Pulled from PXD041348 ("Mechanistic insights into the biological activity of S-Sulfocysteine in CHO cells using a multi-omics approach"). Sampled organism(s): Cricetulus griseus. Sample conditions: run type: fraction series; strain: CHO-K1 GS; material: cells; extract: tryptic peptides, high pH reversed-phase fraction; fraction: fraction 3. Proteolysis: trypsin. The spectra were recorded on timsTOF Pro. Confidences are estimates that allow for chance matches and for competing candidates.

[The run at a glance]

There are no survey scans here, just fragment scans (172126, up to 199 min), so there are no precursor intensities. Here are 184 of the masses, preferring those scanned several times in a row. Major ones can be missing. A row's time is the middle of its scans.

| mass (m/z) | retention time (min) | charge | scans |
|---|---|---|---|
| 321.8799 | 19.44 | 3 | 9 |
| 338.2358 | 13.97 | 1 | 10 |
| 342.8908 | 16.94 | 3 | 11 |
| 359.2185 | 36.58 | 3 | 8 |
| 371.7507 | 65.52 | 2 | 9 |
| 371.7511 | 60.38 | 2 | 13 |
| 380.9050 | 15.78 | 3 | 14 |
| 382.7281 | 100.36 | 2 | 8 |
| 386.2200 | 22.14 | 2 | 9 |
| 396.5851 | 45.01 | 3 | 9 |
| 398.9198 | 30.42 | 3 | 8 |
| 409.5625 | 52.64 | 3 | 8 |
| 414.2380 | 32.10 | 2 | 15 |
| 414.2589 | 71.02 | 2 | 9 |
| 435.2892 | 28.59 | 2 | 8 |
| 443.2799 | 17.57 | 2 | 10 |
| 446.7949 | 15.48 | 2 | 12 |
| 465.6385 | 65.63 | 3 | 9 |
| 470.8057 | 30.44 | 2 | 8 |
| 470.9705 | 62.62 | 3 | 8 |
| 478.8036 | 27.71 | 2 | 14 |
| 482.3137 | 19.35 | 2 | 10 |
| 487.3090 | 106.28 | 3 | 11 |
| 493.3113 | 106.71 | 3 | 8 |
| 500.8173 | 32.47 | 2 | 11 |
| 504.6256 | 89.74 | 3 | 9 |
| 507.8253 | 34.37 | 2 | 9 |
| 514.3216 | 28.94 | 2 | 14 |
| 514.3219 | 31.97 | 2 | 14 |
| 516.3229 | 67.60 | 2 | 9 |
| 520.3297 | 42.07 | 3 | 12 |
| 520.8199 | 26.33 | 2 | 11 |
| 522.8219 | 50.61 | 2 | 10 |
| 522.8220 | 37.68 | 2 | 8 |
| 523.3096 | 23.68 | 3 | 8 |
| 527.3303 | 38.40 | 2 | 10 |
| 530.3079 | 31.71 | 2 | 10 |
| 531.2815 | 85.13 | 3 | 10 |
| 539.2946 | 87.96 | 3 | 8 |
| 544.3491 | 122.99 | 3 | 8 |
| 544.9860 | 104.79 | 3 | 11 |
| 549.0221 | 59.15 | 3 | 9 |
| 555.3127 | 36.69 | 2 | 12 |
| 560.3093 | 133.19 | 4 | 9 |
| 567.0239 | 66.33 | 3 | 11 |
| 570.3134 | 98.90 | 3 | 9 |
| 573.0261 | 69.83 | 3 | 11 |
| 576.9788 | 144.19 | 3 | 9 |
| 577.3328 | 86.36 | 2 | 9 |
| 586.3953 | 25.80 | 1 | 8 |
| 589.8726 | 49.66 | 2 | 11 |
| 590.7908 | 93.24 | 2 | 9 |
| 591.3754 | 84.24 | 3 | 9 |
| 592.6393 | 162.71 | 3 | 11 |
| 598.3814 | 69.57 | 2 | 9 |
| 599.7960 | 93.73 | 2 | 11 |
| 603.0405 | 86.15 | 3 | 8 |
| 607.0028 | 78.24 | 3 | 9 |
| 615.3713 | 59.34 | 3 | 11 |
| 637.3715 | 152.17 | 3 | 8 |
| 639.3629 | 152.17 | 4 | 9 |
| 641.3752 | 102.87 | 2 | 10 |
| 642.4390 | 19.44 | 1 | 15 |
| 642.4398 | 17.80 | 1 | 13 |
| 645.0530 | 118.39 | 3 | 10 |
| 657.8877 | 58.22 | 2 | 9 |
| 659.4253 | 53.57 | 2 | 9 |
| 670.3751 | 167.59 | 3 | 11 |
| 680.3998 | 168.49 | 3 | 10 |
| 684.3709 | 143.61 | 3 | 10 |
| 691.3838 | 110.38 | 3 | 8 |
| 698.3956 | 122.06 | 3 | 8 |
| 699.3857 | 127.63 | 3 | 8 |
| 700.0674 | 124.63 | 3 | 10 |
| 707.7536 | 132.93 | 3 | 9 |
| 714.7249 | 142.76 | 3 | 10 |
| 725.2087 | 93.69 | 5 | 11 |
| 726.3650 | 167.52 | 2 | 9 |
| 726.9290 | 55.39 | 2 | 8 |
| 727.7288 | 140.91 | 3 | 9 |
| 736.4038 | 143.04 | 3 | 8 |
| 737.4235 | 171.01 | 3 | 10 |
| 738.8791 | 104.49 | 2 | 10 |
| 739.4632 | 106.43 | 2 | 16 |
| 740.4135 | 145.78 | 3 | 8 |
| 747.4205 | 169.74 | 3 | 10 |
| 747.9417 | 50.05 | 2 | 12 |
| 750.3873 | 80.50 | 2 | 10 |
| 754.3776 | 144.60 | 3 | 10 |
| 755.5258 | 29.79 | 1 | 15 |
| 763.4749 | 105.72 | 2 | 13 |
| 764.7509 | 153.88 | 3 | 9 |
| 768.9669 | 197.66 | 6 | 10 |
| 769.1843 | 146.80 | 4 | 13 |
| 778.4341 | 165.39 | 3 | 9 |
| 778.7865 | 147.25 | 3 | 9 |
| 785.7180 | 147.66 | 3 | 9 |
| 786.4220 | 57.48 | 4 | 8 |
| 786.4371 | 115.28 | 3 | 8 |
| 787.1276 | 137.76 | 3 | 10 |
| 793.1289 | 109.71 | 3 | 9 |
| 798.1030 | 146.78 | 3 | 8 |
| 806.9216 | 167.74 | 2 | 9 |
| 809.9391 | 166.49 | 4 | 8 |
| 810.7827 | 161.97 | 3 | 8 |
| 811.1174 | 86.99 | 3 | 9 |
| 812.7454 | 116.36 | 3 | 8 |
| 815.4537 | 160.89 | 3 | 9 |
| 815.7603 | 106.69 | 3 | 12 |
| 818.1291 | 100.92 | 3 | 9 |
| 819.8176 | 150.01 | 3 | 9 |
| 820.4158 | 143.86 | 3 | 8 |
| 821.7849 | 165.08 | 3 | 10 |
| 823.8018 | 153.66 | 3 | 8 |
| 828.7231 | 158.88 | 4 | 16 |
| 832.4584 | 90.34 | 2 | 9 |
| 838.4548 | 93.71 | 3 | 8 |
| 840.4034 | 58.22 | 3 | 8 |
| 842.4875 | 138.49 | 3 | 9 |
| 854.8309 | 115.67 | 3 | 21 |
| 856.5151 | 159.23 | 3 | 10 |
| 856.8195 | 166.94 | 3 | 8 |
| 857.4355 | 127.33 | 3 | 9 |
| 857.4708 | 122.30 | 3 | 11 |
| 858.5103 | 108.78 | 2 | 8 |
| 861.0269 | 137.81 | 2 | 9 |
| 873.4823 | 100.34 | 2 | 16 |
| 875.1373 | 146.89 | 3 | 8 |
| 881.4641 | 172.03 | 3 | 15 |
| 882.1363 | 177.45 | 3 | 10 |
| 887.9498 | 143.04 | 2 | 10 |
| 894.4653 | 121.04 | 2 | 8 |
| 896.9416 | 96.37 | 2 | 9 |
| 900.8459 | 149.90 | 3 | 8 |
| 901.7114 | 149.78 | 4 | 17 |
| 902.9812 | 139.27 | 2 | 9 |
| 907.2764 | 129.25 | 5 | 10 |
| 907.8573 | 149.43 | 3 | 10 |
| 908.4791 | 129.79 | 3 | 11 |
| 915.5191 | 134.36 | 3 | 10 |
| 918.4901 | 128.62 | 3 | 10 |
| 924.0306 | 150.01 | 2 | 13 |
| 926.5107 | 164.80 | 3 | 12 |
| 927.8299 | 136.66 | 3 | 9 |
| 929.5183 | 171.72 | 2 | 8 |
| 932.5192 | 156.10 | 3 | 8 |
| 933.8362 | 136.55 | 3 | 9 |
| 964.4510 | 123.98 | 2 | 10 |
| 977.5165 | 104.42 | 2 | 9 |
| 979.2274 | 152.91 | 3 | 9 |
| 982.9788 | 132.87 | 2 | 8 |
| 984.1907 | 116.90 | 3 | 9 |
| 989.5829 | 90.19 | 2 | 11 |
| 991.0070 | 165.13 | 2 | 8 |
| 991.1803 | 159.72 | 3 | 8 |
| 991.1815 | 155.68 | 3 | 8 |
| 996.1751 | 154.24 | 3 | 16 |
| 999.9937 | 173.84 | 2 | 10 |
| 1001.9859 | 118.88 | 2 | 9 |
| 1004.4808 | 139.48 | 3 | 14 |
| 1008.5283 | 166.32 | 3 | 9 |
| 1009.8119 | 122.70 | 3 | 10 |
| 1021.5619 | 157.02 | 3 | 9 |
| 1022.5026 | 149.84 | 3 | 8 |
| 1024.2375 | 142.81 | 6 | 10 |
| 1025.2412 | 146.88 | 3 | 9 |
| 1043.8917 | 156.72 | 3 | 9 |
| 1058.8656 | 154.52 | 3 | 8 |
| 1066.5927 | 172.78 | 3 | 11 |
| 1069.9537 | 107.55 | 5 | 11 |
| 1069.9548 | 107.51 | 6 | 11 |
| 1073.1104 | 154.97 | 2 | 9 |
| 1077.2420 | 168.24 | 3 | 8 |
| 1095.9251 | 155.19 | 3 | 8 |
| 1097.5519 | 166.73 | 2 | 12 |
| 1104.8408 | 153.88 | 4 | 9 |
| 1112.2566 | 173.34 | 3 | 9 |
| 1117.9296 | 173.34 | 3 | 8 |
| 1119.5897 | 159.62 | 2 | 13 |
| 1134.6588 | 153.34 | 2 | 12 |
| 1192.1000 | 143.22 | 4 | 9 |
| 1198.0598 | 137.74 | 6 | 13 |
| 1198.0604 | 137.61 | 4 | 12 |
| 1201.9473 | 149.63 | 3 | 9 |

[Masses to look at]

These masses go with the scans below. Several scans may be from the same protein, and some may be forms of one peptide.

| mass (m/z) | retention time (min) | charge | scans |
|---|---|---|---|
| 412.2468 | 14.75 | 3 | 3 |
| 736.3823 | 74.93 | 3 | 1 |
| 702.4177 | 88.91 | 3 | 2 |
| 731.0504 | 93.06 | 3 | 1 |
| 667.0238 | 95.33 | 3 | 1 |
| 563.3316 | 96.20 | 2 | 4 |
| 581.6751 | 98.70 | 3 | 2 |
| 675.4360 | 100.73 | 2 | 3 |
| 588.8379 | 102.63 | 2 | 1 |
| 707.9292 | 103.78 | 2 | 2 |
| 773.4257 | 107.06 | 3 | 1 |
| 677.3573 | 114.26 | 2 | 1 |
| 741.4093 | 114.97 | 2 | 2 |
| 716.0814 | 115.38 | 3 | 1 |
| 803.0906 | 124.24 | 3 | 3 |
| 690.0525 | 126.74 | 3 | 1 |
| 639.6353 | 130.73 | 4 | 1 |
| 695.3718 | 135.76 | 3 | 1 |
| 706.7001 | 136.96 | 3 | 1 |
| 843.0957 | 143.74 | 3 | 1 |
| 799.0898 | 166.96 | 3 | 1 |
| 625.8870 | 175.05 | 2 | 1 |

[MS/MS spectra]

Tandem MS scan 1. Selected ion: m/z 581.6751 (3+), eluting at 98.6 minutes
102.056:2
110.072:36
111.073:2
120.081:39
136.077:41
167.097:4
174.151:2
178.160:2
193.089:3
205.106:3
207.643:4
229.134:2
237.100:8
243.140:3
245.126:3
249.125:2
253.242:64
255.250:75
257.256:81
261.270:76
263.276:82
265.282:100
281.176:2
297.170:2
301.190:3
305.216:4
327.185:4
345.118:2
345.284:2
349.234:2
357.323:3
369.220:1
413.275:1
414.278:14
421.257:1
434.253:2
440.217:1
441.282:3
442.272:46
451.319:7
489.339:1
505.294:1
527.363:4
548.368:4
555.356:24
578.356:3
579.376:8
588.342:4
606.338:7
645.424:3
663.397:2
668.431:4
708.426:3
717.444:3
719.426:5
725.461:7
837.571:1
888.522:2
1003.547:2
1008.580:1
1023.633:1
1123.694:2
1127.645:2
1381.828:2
Leading candidate: [TMTpro]-HIIGYFEQK[TMTpro]
Estimated probability: 99%
Protein: Endoplasmic reticulum resident protein 44 (Erp44, A0A8C2MU28)
Assignments: 102.056 [imm. E]; 110.072 [imm. H]; 120.081 [imm. F]; 136.077 [imm. Y]; 305.216 [cleaved tag]; 414.278 [a1]; 442.272 [b1]; 451.319 [y1]; 527.363 [a2]; 555.356 [b2]; 579.376 [y2]; 708.426 [y3]; 725.461 [b4]; 888.522 [b5]

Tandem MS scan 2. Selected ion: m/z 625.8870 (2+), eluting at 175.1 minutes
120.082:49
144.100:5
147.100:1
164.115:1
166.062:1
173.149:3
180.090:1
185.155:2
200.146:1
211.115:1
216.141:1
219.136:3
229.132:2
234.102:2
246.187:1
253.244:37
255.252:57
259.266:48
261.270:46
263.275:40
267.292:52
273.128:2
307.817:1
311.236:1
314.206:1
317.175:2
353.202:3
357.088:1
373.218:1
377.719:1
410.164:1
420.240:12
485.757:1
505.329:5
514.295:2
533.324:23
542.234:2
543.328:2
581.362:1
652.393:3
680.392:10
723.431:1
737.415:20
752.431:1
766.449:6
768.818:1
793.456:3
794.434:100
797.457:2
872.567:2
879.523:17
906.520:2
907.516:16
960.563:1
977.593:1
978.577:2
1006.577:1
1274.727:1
Leading candidate: [TMTpro]-DIFGGIVLL
Estimated probability: 95%
Protein: Arachidonate--CoA ligase (I79_020398, G3I9Y6)
Assignments: 120.082 [imm. F]; 420.240 [b1]; 505.329 [a2]; 533.324 [b2]; 652.393 [a3]; 680.392 [b3]; 737.415 [b4]; 794.434 [b5]; 879.523 [a6]; 907.516 [b6]; 1006.577 [b7]

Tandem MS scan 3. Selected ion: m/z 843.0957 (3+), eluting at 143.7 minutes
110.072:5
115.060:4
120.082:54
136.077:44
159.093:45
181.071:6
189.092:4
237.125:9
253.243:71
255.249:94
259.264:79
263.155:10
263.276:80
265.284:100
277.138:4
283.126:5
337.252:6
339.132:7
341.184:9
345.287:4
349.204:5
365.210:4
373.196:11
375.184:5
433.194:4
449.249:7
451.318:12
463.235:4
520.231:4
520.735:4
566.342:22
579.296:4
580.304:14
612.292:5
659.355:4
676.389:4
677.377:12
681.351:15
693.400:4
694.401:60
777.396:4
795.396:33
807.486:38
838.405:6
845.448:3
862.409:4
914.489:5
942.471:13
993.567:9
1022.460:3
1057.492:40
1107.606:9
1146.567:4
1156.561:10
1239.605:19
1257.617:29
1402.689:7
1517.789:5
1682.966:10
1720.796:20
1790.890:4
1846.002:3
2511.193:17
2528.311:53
Leading candidate: [TMTpro]-GSMTNFDVTYNWIQDK[TMTpro]
Estimated probability: 99%
Protein: Endoplasmic reticulum resident protein 44 (Erp44, A0A8C2MU28)
Assignments: 120.082 [imm. F]; 136.077 [imm. Y]; 159.093 [imm. W]; 451.318 [y1]; 566.342 [y2]; 580.304 [b3]; 676.389 [y3-H2O]; 677.377 [y3-NH3]; 681.351 [b4]; 694.401 [y3]; 777.396 [b5-H2O]; 795.396 [b5]; 807.486 [y4]; 942.471 [b6]; 993.567 [y5]; 1057.492 [b7]; 1107.606 [y6]; 1156.561 [b8]; 1239.605 [b9-H2O]; 1257.617 [b9]; 1720.796 [b12]

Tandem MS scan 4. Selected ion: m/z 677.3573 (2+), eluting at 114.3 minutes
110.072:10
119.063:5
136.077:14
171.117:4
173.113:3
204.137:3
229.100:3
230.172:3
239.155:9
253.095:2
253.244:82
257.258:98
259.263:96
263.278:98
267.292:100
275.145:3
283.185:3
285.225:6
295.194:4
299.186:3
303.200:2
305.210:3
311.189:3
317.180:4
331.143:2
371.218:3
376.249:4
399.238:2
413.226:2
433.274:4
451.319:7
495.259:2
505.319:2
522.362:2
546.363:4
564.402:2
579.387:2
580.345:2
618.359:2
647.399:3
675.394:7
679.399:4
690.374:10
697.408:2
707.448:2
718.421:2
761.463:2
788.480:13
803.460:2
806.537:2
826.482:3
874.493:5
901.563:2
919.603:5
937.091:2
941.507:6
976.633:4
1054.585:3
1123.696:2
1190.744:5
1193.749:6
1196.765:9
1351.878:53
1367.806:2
Leading candidate: [TMTpro]-QFVFDLHSG
Estimated probability: 45%
Protein: Endoplasmic reticulum resident protein 44 (Erp44, A0A8C2MU28), if the peptide is right
Assignments: 110.072 [imm. H]; 433.274 [b1]; 580.345 [b2]; 679.399 [b3]; 826.482 [b4]; 941.507 [b5]; 1054.585 [b6]

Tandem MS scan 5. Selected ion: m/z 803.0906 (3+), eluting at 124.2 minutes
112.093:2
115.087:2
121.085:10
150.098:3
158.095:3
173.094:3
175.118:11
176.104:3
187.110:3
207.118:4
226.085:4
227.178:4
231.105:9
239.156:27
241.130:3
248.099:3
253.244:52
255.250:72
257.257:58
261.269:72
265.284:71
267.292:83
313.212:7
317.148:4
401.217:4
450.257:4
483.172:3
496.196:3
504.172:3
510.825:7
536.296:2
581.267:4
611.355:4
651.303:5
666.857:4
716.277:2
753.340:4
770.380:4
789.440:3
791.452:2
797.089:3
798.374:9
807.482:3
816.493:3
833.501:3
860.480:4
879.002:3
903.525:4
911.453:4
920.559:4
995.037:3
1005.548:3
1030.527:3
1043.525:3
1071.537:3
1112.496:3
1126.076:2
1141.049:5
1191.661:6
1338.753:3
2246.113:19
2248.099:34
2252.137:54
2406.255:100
Leading candidate: [TMTpro]-DC[Carbamidomethyl]AFLSAFGDVSK[TMTpro]PER
Estimated probability: 90%
Protein: Endoplasmic reticulum resident protein 44 (Erp44, A0A8C2MU28)
Assignments: 158.095 [y1-NH3]; 175.118 [y1]; 401.217 [y3]; 651.303 [b3]; 770.380 [a4]; 797.089 [p-H2O+++]; 798.374 [b4]; 816.493 [y4-NH3]; 833.501 [y4]; 903.525 [y5-NH3]; 911.453 [b5]; 920.559 [y5]; 995.037 [b13-H2O++]; 1191.661 [y8]; 1338.753 [y9]

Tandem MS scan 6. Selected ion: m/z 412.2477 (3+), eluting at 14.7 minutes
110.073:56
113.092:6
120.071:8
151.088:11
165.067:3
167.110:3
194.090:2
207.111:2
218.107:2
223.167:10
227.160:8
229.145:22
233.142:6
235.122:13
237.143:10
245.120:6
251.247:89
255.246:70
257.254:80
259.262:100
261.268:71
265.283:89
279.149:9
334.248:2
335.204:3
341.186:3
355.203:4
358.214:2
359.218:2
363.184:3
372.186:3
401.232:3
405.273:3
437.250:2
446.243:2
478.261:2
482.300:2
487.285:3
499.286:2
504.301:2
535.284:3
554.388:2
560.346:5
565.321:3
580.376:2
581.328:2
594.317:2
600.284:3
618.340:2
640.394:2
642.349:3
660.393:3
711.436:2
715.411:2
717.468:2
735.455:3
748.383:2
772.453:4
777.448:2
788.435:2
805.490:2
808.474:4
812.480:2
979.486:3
Leading candidate: none found

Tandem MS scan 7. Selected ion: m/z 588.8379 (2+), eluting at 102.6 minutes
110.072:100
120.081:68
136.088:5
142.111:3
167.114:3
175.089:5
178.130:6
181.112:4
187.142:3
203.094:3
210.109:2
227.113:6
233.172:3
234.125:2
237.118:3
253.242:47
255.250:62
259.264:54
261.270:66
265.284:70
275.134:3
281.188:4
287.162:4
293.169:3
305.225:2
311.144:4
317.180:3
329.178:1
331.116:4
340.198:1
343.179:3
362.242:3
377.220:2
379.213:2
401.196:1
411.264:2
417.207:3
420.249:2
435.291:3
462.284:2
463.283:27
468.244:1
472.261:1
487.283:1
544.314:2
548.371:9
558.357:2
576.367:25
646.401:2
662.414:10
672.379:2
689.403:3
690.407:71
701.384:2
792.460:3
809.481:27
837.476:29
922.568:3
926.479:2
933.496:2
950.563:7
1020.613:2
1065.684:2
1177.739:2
Leading candidate: [TMTpro]-GTINFLHA
Estimated probability: 99%
Protein: Endoplasmic reticulum resident protein 44 (Erp44, A0A8C2MU28)
Assignments: 110.072 [imm. H]; 120.081 [imm. F]; 227.113 [y2]; 340.198 [y3]; 435.291 [a2]; 463.283 [b2]; 544.314 [b7++]; 548.371 [a3]; 558.357 [b3-H2O]; 576.367 [b3]; 662.414 [a4]; 690.407 [b4]; 809.481 [a5]; 837.476 [b5]; 922.568 [a6]; 950.563 [b6]

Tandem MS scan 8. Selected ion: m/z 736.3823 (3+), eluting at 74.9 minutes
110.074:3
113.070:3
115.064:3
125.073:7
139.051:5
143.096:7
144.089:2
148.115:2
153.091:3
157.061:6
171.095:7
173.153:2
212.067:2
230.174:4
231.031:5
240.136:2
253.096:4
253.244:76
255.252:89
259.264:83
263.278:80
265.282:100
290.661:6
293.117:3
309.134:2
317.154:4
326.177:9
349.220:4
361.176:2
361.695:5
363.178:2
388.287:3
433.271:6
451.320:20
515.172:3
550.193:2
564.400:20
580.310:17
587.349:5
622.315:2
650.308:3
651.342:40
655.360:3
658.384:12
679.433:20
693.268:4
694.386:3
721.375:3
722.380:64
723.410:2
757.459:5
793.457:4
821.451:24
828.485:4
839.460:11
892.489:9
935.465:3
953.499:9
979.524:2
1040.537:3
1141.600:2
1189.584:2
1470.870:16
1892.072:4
Leading candidate: [TMTpro]-AGM[Oxidation]AAVASSTSNC[Carbamidomethyl]DLK[TMTpro]
Estimated probability: 99%
Protein: Arachidonate--CoA ligase (I79_020398, G3I9Y6)
Assignments: 433.271 [b2]; 451.320 [y1]; 564.400 [y2]; 580.310 [b3]; 587.349 [b4-CH4SO]; 651.342 [b4]; 658.384 [b5-CH4SO]; 679.433 [y3]; 694.386 [a5]; 722.380 [b5]; 793.457 [a6]; 821.451 [b6]; 828.485 [b7-CH4SO]; 839.460 [y4]; 892.489 [b7]; 953.499 [y5]; 979.524 [b8]; 1040.537 [y6]; 1141.600 [y7]

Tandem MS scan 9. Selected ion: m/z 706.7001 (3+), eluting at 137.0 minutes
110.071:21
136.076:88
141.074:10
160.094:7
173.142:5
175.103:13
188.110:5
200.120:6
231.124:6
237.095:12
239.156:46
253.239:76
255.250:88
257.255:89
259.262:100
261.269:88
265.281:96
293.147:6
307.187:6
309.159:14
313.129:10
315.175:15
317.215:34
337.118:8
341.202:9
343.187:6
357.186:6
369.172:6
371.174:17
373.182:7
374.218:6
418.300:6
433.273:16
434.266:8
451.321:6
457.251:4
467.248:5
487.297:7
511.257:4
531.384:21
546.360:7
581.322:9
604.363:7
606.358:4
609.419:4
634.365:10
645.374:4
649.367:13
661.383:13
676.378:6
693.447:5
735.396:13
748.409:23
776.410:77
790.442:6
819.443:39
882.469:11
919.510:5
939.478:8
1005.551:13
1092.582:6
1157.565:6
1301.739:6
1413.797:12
Leading candidate: [TMTpro]-QLDDYSSSVANFLQAR
Estimated probability: 99%
Protein: a variant or close relative of Arachidonate--CoA ligase (I79_020398, G3I9Y6)
Assignments: 136.076 [imm. Y]; 357.186 [y3-NH3]; 374.218 [y3]; 433.273 [b1]; 487.297 [y4]; 546.360 [b2]; 634.365 [y5]; 661.383 [b3]; 748.409 [y6]; 776.410 [b4]; 819.443 [y7]; 939.478 [b5]; 1005.551 [y9]; 1092.582 [y10]

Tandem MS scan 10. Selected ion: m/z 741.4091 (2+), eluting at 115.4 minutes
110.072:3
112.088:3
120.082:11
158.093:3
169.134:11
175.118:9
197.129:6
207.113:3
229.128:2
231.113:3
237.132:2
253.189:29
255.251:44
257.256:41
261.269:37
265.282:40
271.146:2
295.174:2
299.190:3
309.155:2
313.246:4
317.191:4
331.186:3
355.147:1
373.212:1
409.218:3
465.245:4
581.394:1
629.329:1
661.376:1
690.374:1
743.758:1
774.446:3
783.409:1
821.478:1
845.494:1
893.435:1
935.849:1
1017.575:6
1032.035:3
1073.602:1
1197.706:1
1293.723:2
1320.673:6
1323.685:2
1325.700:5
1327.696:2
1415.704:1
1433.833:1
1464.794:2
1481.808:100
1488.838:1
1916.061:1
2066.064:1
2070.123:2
Leading candidate: [TMTpro]-C[Carbamidomethyl]PVIAIDSFR
Estimated probability: 80%
Protein: Endoplasmic reticulum resident protein 44 (Erp44, A0A8C2MU28), if the peptide is right
Assignments: 112.088 [imm. R-NH3]; 120.082 [imm. F]; 158.093 [y1-NH3]; 175.118 [y1]; 409.218 [y3]; 465.245 [b1]; 661.376 [b3]; 774.446 [b4]; 845.494 [b5]; 1017.575 [y9]; 1073.602 [b7]; 1481.808 [p]

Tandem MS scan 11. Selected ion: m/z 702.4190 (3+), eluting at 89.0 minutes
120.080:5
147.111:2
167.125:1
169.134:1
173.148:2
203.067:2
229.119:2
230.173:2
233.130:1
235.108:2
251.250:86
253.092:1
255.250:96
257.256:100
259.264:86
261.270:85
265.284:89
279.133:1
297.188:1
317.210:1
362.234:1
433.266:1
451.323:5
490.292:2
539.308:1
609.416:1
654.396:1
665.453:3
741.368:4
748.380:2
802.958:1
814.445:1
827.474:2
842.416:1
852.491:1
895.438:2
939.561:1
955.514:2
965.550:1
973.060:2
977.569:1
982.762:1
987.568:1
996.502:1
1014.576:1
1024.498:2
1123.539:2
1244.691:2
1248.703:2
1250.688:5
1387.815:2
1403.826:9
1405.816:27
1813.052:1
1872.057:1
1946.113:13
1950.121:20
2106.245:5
Leading candidate: [TMTpro]-QGEEFEVVK[TMTpro]K[TMTpro]
Estimated probability: 90%
Protein: RNA exonuclease 4 (A0A8C2LZG7)
Assignments: 120.080 [imm. F]; 433.266 [b1]; 451.323 [y1]; 490.292 [b2]; 748.380 [b4]; 895.438 [b5]; 1024.498 [b6]; 1123.539 [b7]
Looks chimeric with: [TMTpro]-SFSDTLK[TMTpro] (2+, m/z 703.41): 539.308 [b2]; 665.453 [y3]; 741.368 [b4]; 842.416 [b5]; 1014.576 [y6]

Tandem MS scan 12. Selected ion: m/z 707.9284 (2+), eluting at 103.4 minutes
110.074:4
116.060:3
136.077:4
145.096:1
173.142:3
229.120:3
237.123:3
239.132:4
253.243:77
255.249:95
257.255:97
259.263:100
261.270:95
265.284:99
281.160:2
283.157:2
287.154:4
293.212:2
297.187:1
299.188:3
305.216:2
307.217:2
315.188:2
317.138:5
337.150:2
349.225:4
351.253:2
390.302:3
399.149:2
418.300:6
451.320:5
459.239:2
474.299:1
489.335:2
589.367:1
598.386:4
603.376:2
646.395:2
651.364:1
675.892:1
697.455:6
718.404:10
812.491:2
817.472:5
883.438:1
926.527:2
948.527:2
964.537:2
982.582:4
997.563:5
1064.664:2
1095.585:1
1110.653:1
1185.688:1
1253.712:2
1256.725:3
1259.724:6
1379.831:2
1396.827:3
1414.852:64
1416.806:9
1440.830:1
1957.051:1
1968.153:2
Leading candidate: [TMTpro]-IANDVFK[TMTpro]
Estimated probability: 90%
Protein: Arachidonate--CoA ligase (I79_020398, G3I9Y6)
Assignments: 305.216 [cleaved tag]; 390.302 [a1]; 418.300 [b1]; 451.320 [y1]; 489.335 [b2]; 598.386 [y2]; 603.376 [b3]; 697.455 [y3]; 718.404 [b4]; 812.491 [y4]; 817.472 [b5]; 926.527 [y5]; 964.537 [b6]; 997.563 [y6]; 1414.852 [p]

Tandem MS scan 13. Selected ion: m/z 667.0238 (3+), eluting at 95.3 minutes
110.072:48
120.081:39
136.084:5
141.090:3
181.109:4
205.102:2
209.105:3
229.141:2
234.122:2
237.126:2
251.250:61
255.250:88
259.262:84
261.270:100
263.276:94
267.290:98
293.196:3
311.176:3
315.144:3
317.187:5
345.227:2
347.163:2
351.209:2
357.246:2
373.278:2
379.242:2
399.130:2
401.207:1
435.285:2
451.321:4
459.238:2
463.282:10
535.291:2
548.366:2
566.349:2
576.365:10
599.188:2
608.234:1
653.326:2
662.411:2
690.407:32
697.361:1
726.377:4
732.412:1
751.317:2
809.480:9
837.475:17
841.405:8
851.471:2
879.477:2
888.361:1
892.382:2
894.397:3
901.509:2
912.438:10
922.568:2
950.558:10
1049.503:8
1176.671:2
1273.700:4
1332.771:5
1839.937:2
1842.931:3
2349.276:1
Relative to scan 7, this peptide measures about 822.39 Da heavier. Shared peaks include scan 7's b2, b3, b4, b5 and b6. Shifted by that mass: that scan's y2 to 1049.503 (y6 here).
Leading candidate: [TMTpro]-GTINFLHADC[Carbamidomethyl]DK[TMTpro]
Estimated probability: 99%
Protein: Endoplasmic reticulum resident protein 44 (Erp44, A0A8C2MU28)
Assignments: 110.072 [imm. H]; 120.081 [imm. F]; 435.285 [a2]; 451.321 [y1]; 463.282 [b2]; 548.366 [a3]; 566.349 [y2]; 576.365 [b3]; 662.411 [a4]; 690.407 [b4]; 726.377 [y3]; 809.480 [a5]; 837.475 [b5]; 841.405 [y4]; 912.438 [y5]; 922.568 [a6]; 950.558 [b6]; 1049.503 [y6]; 1273.700 [b9]

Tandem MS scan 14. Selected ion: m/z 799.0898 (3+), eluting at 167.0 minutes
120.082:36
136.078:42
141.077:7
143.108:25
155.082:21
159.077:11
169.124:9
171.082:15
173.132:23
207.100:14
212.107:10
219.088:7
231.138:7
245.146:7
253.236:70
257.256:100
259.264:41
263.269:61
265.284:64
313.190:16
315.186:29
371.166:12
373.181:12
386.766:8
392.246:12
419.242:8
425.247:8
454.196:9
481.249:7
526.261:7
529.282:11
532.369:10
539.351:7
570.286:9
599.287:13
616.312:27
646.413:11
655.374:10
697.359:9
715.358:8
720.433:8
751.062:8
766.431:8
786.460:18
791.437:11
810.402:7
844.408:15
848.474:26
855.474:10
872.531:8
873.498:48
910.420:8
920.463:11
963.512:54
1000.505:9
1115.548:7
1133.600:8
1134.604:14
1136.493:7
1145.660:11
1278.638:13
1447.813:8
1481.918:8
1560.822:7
Leading candidate: [TMTpro]-LLDMADVAVYGVEVPGTEGR
Estimated probability: 90%
Protein: Arachidonate--CoA ligase (I79_020398, G3I9Y6)
Assignments: 136.078 [imm. Y]; 599.287 [y6-NH3]; 616.312 [y6]; 646.413 [b3]; 697.359 [y7-H2O]; 844.408 [y8]; 848.474 [b5]; 963.512 [b6]; 1000.505 [y10]; 1133.600 [b8]

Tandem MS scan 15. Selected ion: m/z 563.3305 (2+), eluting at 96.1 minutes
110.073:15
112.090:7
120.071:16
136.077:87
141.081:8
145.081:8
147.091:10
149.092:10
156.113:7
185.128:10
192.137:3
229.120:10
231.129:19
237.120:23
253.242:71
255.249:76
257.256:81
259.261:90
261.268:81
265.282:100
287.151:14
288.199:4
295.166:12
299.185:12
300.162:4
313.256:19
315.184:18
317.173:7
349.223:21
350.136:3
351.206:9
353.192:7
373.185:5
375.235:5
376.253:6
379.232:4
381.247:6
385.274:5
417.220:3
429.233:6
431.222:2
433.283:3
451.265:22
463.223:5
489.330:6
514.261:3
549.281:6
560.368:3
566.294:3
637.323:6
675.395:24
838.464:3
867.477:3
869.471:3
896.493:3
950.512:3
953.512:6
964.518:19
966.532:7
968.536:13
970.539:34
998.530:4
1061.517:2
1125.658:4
Leading candidate: [TMTpro]-AIADYLR
Estimated probability: 65%
Could also be: [TMTpro]-ALADYIR 35%
These differ only by I and L, which have the same mass.
Protein: Endoplasmic reticulum resident protein 44 (Erp44, A0A8C2MU28)
Assignments (first sequence): 136.077 [imm. Y]; 288.199 [y2]; 376.253 [b1]; 451.265 [y3]; 489.330 [b2]; 560.368 [b3]; 566.294 [y4]; 637.323 [y5]; 675.395 [b4]; 838.464 [b5]; 1125.658 [p]

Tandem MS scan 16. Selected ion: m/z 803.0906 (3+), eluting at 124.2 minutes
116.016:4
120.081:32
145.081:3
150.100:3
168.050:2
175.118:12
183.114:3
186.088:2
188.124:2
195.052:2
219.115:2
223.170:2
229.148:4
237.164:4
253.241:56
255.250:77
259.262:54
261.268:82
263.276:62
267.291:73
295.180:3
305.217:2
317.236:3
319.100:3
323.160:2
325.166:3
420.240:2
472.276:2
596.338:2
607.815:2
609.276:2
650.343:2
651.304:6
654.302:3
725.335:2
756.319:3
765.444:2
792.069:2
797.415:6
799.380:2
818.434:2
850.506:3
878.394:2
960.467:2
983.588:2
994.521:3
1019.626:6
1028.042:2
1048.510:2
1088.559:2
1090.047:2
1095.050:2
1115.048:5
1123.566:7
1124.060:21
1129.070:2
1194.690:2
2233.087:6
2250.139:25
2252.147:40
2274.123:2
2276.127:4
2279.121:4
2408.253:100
Leading candidate: [TMTpro]-DC[Carbamidomethyl]AFLSAFGDVSK[TMTpro]PER
Estimated probability: 30%
Protein: Endoplasmic reticulum resident protein 44 (Erp44, A0A8C2MU28), if the peptide is right
Assignments: 120.081 [imm. F]; 175.118 [y1]; 305.217 [cleaved tag]; 420.240 [b1]; 596.338 [y8++]; 651.304 [b3]; 797.415 [p-NH3+++]; 994.521 [y15++]; 1019.626 [y6]

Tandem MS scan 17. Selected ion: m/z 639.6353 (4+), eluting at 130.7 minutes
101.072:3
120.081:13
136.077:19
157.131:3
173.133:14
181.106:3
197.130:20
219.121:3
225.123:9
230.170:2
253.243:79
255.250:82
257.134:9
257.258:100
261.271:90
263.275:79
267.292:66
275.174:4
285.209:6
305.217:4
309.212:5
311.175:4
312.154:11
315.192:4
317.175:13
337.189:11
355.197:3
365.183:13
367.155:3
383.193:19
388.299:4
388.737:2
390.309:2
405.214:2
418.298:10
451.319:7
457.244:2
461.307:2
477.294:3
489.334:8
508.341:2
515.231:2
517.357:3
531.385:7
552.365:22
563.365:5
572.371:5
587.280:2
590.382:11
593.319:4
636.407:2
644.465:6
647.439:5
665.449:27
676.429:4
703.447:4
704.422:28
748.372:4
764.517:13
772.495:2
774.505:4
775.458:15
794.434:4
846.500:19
Leading candidate: [TMTpro]-IILEAEK[TMTpro]IDGAASQGK[TMTpro]
Estimated probability: 90%
Protein: GTP-binding protein Rheb (Rheb, A0A3L7H8L8)
Assignments: 101.072 [imm. Q]; 388.737 [y5-H2O++]; 418.298 [b1]; 451.319 [y1]; 508.341 [y2]; 531.385 [b2]; 644.465 [b3]; 703.447 [b7++]

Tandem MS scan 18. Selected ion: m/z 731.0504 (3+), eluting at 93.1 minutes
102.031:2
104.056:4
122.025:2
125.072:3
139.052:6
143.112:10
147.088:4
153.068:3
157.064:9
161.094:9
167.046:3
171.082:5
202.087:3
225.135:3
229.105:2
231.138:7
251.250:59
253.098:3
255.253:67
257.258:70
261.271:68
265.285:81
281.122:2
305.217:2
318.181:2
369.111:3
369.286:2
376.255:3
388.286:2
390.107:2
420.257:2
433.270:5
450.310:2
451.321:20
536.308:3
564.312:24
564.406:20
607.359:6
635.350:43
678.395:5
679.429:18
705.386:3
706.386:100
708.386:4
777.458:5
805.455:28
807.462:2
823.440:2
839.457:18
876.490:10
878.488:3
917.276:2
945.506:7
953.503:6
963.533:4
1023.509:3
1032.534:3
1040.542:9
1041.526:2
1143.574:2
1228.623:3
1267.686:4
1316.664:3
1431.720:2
Relative to scan 8, this peptide measures about 16.00 Da lighter. The peaks in common include scan 8's b2, y1, y2, y3, y4, y5 and y6. Shifted by that mass: that scan's b3 to 564.312, b4 to 635.350, b5 to 706.386, b6 to 805.455, b7 to 876.490.
Leading candidate: [TMTpro]-AGMAAVASSTSNC[Carbamidomethyl]DLK[TMTpro]
Estimated probability: 99%
Protein: Arachidonate--CoA ligase (I79_020398, G3I9Y6)
Assignments: 376.255 [b1]; 390.107 [internal-NC[Carbamidomethyl]D]; 433.270 [b2]; 451.321 [y1]; 536.308 [a3]; 564.312 [b3]; 564.406 [y2]; 607.359 [a4]; 635.350 [b4]; 678.395 [a5]; 679.429 [y3]; 706.386 [b5]; 777.458 [a6]; 805.455 [b6]; 839.457 [y4]; 876.490 [b7]; 945.506 [b8-H2O]; 953.503 [y5]; 963.533 [b8]; 1023.509 [y6-NH3]; 1032.534 [b9-H2O]; 1040.542 [y6]; 1228.623 [y8]

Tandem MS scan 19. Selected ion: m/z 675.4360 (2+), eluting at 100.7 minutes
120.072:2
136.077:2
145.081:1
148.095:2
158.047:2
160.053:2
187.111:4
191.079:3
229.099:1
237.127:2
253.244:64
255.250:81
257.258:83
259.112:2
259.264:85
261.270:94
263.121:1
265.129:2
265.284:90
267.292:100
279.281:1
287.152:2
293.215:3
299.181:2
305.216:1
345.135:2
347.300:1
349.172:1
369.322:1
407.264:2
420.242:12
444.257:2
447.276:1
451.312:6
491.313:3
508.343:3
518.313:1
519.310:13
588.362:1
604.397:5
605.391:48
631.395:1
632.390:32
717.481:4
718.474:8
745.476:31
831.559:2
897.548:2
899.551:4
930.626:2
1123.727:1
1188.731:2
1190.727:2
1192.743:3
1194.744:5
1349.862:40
Leading candidate: [TMTpro]-DVLIPGK[TMTpro]
Estimated probability: 99%
Protein: Endoplasmic reticulum resident protein 44 (Erp44, A0A8C2MU28)
Assignments: 305.216 [cleaved tag]; 420.242 [b1]; 451.312 [y1]; 491.313 [a2]; 508.343 [y2]; 519.310 [b2]; 588.362 [y3-NH3]; 604.397 [a3]; 605.391 [y3]; 632.390 [b3]; 717.481 [a4]; 718.474 [y4]; 745.476 [b4]; 831.559 [y5]; 899.551 [b6]; 930.626 [y6]; 1349.862 [p]

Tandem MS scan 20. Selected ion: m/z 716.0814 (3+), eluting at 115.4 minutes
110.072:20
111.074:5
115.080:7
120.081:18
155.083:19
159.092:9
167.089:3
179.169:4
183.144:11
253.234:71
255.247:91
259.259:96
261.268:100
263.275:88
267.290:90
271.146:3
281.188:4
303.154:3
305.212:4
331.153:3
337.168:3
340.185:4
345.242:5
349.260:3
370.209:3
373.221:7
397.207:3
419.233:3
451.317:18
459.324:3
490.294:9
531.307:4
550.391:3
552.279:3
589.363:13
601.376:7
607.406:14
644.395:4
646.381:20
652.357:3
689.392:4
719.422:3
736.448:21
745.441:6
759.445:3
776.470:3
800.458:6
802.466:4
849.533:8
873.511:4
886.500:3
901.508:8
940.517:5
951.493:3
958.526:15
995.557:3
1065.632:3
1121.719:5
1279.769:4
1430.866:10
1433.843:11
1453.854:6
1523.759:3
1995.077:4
Leading candidate: [TMTpro]-GQVGPGTGPLELEGVK[TMTpro]
Estimated probability: 99%
Protein: Vasorin (Vasn, G3HS71)
Assignments: 305.212 [cleaved tag]; 451.317 [y1]; 490.294 [b2]; 550.391 [y2]; 589.363 [b3]; 607.406 [y3]; 646.381 [b4]; 719.422 [y4-NH3]; 736.448 [y4]; 800.458 [b6]; 849.533 [y5]; 873.511 [a7]; 901.508 [b7]; 940.517 [b8-H2O]; 958.526 [b8]

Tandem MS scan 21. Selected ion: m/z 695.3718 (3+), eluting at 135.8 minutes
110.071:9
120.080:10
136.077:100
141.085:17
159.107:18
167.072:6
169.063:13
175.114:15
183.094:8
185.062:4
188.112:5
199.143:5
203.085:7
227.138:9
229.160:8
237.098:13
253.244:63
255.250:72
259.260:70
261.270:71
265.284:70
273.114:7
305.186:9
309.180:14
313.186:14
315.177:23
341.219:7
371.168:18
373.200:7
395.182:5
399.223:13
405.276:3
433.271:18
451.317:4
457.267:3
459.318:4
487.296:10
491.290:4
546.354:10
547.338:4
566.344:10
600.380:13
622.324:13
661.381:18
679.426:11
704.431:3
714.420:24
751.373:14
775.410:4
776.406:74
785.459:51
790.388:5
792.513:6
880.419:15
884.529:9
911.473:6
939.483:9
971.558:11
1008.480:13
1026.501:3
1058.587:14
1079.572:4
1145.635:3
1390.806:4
Leading candidate: [TMTpro]-QLDDYSSSVANLLQAR
Estimated probability: 99%
Protein: Arachidonate--CoA ligase (I79_020398, G3I9Y6)
Assignments: 136.077 [imm. Y]; 313.186 [internal-LQA]; 341.219 [internal-NLL]; 405.276 [a1]; 433.271 [b1]; 487.296 [y4]; 546.354 [b2]; 600.380 [y5]; 661.381 [b3]; 714.420 [y6]; 776.406 [b4]; 785.459 [y7]; 884.529 [y8]; 971.558 [y9]; 1026.501 [b6]; 1058.587 [y10]
Looks chimeric with: [TMTpro]-WMEEQAQSLIDK[TMTpro] (3+, m/z 696.04): 451.317 [y1]; 566.344 [y2]; 679.426 [y3]; 751.373 [b3]; 792.513 [y4]; 880.419 [b4]

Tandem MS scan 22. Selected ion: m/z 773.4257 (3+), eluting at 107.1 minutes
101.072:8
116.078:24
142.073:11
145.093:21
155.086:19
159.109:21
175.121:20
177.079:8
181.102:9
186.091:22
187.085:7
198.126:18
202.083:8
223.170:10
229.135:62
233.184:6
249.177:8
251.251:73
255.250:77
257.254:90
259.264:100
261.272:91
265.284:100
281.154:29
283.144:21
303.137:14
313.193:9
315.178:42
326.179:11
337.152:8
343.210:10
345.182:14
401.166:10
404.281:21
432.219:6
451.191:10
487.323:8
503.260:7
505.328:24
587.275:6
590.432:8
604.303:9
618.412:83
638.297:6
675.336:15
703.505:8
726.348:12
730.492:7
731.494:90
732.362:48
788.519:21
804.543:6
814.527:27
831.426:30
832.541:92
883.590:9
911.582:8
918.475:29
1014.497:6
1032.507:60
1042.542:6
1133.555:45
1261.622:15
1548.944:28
Leading candidate: [TMTpro]-VTLLTPQGATGGSVGATAEGAR
Estimated probability: 99%
Protein: Regulator of nonsense transcripts 3B isoform X2 (Upf3b, A0A9J7GLF2)
Assignments: 101.072 [imm. Q]; 175.121 [y1]; 202.083 [internal-GGS]; 404.281 [b1]; 432.219 [y4]; 487.323 [b2-H2O]; 503.260 [y5]; 505.328 [b2]; 587.275 [y6-NH3]; 604.303 [y6]; 618.412 [b3]; 675.336 [y7]; 703.505 [a4]; 731.494 [b4]; 732.362 [y8]; 814.527 [b5-H2O]; 831.426 [y9]; 832.541 [b5]; 911.582 [b6-H2O]; 918.475 [y10]; 1014.497 [y12-H2O]; 1032.507 [y12]; 1133.555 [y13]; 1261.622 [y15]

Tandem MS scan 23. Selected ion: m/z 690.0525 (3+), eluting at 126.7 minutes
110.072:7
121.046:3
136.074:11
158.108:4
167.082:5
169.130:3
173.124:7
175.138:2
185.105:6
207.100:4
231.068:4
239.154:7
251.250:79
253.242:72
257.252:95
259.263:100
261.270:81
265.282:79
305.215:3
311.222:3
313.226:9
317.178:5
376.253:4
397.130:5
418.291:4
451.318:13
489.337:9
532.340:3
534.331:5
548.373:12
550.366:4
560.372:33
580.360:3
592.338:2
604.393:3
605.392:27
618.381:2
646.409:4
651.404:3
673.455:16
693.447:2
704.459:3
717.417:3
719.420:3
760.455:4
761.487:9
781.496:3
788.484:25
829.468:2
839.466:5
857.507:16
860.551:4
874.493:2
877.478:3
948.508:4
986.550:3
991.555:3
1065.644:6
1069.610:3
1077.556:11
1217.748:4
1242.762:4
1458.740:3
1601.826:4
Leading candidate: [TMTpro]-ALALDC[Carbamidomethyl]EMVGVGPK[TMTpro]
Estimated probability: 99%
Protein: RNA exonuclease 4 (A0A8C2LZG7)
Assignments: 305.215 [cleaved tag]; 376.253 [b1]; 451.318 [y1]; 489.337 [b2]; 548.373 [y2]; 560.372 [b3]; 605.392 [y3]; 673.455 [b4]; 704.459 [y4]; 761.487 [y5]; 788.484 [b5]; 860.551 [y6]; 948.508 [b6]; 1077.556 [b7]

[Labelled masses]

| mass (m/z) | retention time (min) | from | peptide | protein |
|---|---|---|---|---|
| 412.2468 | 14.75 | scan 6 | unknown | - |
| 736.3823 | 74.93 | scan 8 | [TMTpro]-AGM[Oxidation]AAVASSTSNC[Carbamidomethyl]DLK[TMTpro] | Arachidonate--CoA ligase (G3I9Y6) |
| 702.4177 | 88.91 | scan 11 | [TMTpro]-QGEEFEVVK[TMTpro]K[TMTpro] | RNA exonuclease 4 (A0A8C2LZG7) |
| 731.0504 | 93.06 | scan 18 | [TMTpro]-AGMAAVASSTSNC[Carbamidomethyl]DLK[TMTpro] | Arachidonate--CoA ligase (G3I9Y6) |
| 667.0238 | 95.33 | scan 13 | [TMTpro]-GTINFLHADC[Carbamidomethyl]DK[TMTpro] | Erp44 |
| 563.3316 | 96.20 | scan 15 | [TMTpro]-AIADYLR (I or L uncertain) | Erp44 |
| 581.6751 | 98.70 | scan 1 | [TMTpro]-HIIGYFEQK[TMTpro] | Erp44 |
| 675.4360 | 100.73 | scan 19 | [TMTpro]-DVLIPGK[TMTpro] | Erp44 |
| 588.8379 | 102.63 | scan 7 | [TMTpro]-GTINFLHA | Erp44 |
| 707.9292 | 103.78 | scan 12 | [TMTpro]-IANDVFK[TMTpro] | Arachidonate--CoA ligase (G3I9Y6) |
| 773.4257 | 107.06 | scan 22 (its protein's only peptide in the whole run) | [TMTpro]-VTLLTPQGATGGSVGATAEGAR | Upf3b (rests on one peptide) |
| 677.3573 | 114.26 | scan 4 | [TMTpro]-QFVFDLHSG (only a guess) | Erp44, if the peptide is right |
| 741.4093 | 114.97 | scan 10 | [TMTpro]-C[Carbamidomethyl]PVIAIDSFR (uncertain) | Erp44, if the peptide is right |
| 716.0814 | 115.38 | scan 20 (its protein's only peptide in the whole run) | [TMTpro]-GQVGPGTGPLELEGVK[TMTpro] | Vasn (rests on one peptide) |
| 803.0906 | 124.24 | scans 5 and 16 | [TMTpro]-DC[Carbamidomethyl]AFLSAFGDVSK[TMTpro]PER | Erp44 |
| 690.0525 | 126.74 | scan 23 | [TMTpro]-ALALDC[Carbamidomethyl]EMVGVGPK[TMTpro] | RNA exonuclease 4 (A0A8C2LZG7) |
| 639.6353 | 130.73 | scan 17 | [TMTpro]-IILEAEK[TMTpro]IDGAASQGK[TMTpro] | Rheb |
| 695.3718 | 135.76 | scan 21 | [TMTpro]-QLDDYSSSVANLLQAR | Arachidonate--CoA ligase (G3I9Y6) |
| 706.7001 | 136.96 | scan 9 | [TMTpro]-QLDDYSSSVANFLQAR | a variant or close relative of Arachidonate--CoA ligase (G3I9Y6) |
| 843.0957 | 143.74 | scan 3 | [TMTpro]-GSMTNFDVTYNWIQDK[TMTpro] | Erp44 |
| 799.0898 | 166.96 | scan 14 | [TMTpro]-LLDMADVAVYGVEVPGTEGR | Arachidonate--CoA ligase (G3I9Y6) |
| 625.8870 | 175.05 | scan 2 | [TMTpro]-DIFGGIVLL | Arachidonate--CoA ligase (G3I9Y6) |

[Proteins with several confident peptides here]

- Scans 1, 3, 5, 7, 13, 15 and 19: 7 peptides of Endoplasmic reticulum resident protein 44 (Erp44, A0A8C2MU28). These scans cover residues 131-137, 162-170, 188-203, 225-240, 292-303 and 337-343 of its 406 residues. Scans 4, 10 and 16 may belong here too.
- Scans 2, 8, 9, 12, 14, 18 and 21: 6 peptides of Arachidonate--CoA ligase (I79_020398, G3I9Y6) or of its close relatives.
- Scans 11 and 23: 2 peptides of RNA exonuclease 4 (A0A8C2LZG7). These scans cover residues 247-260 and 307-316 of its 427 residues.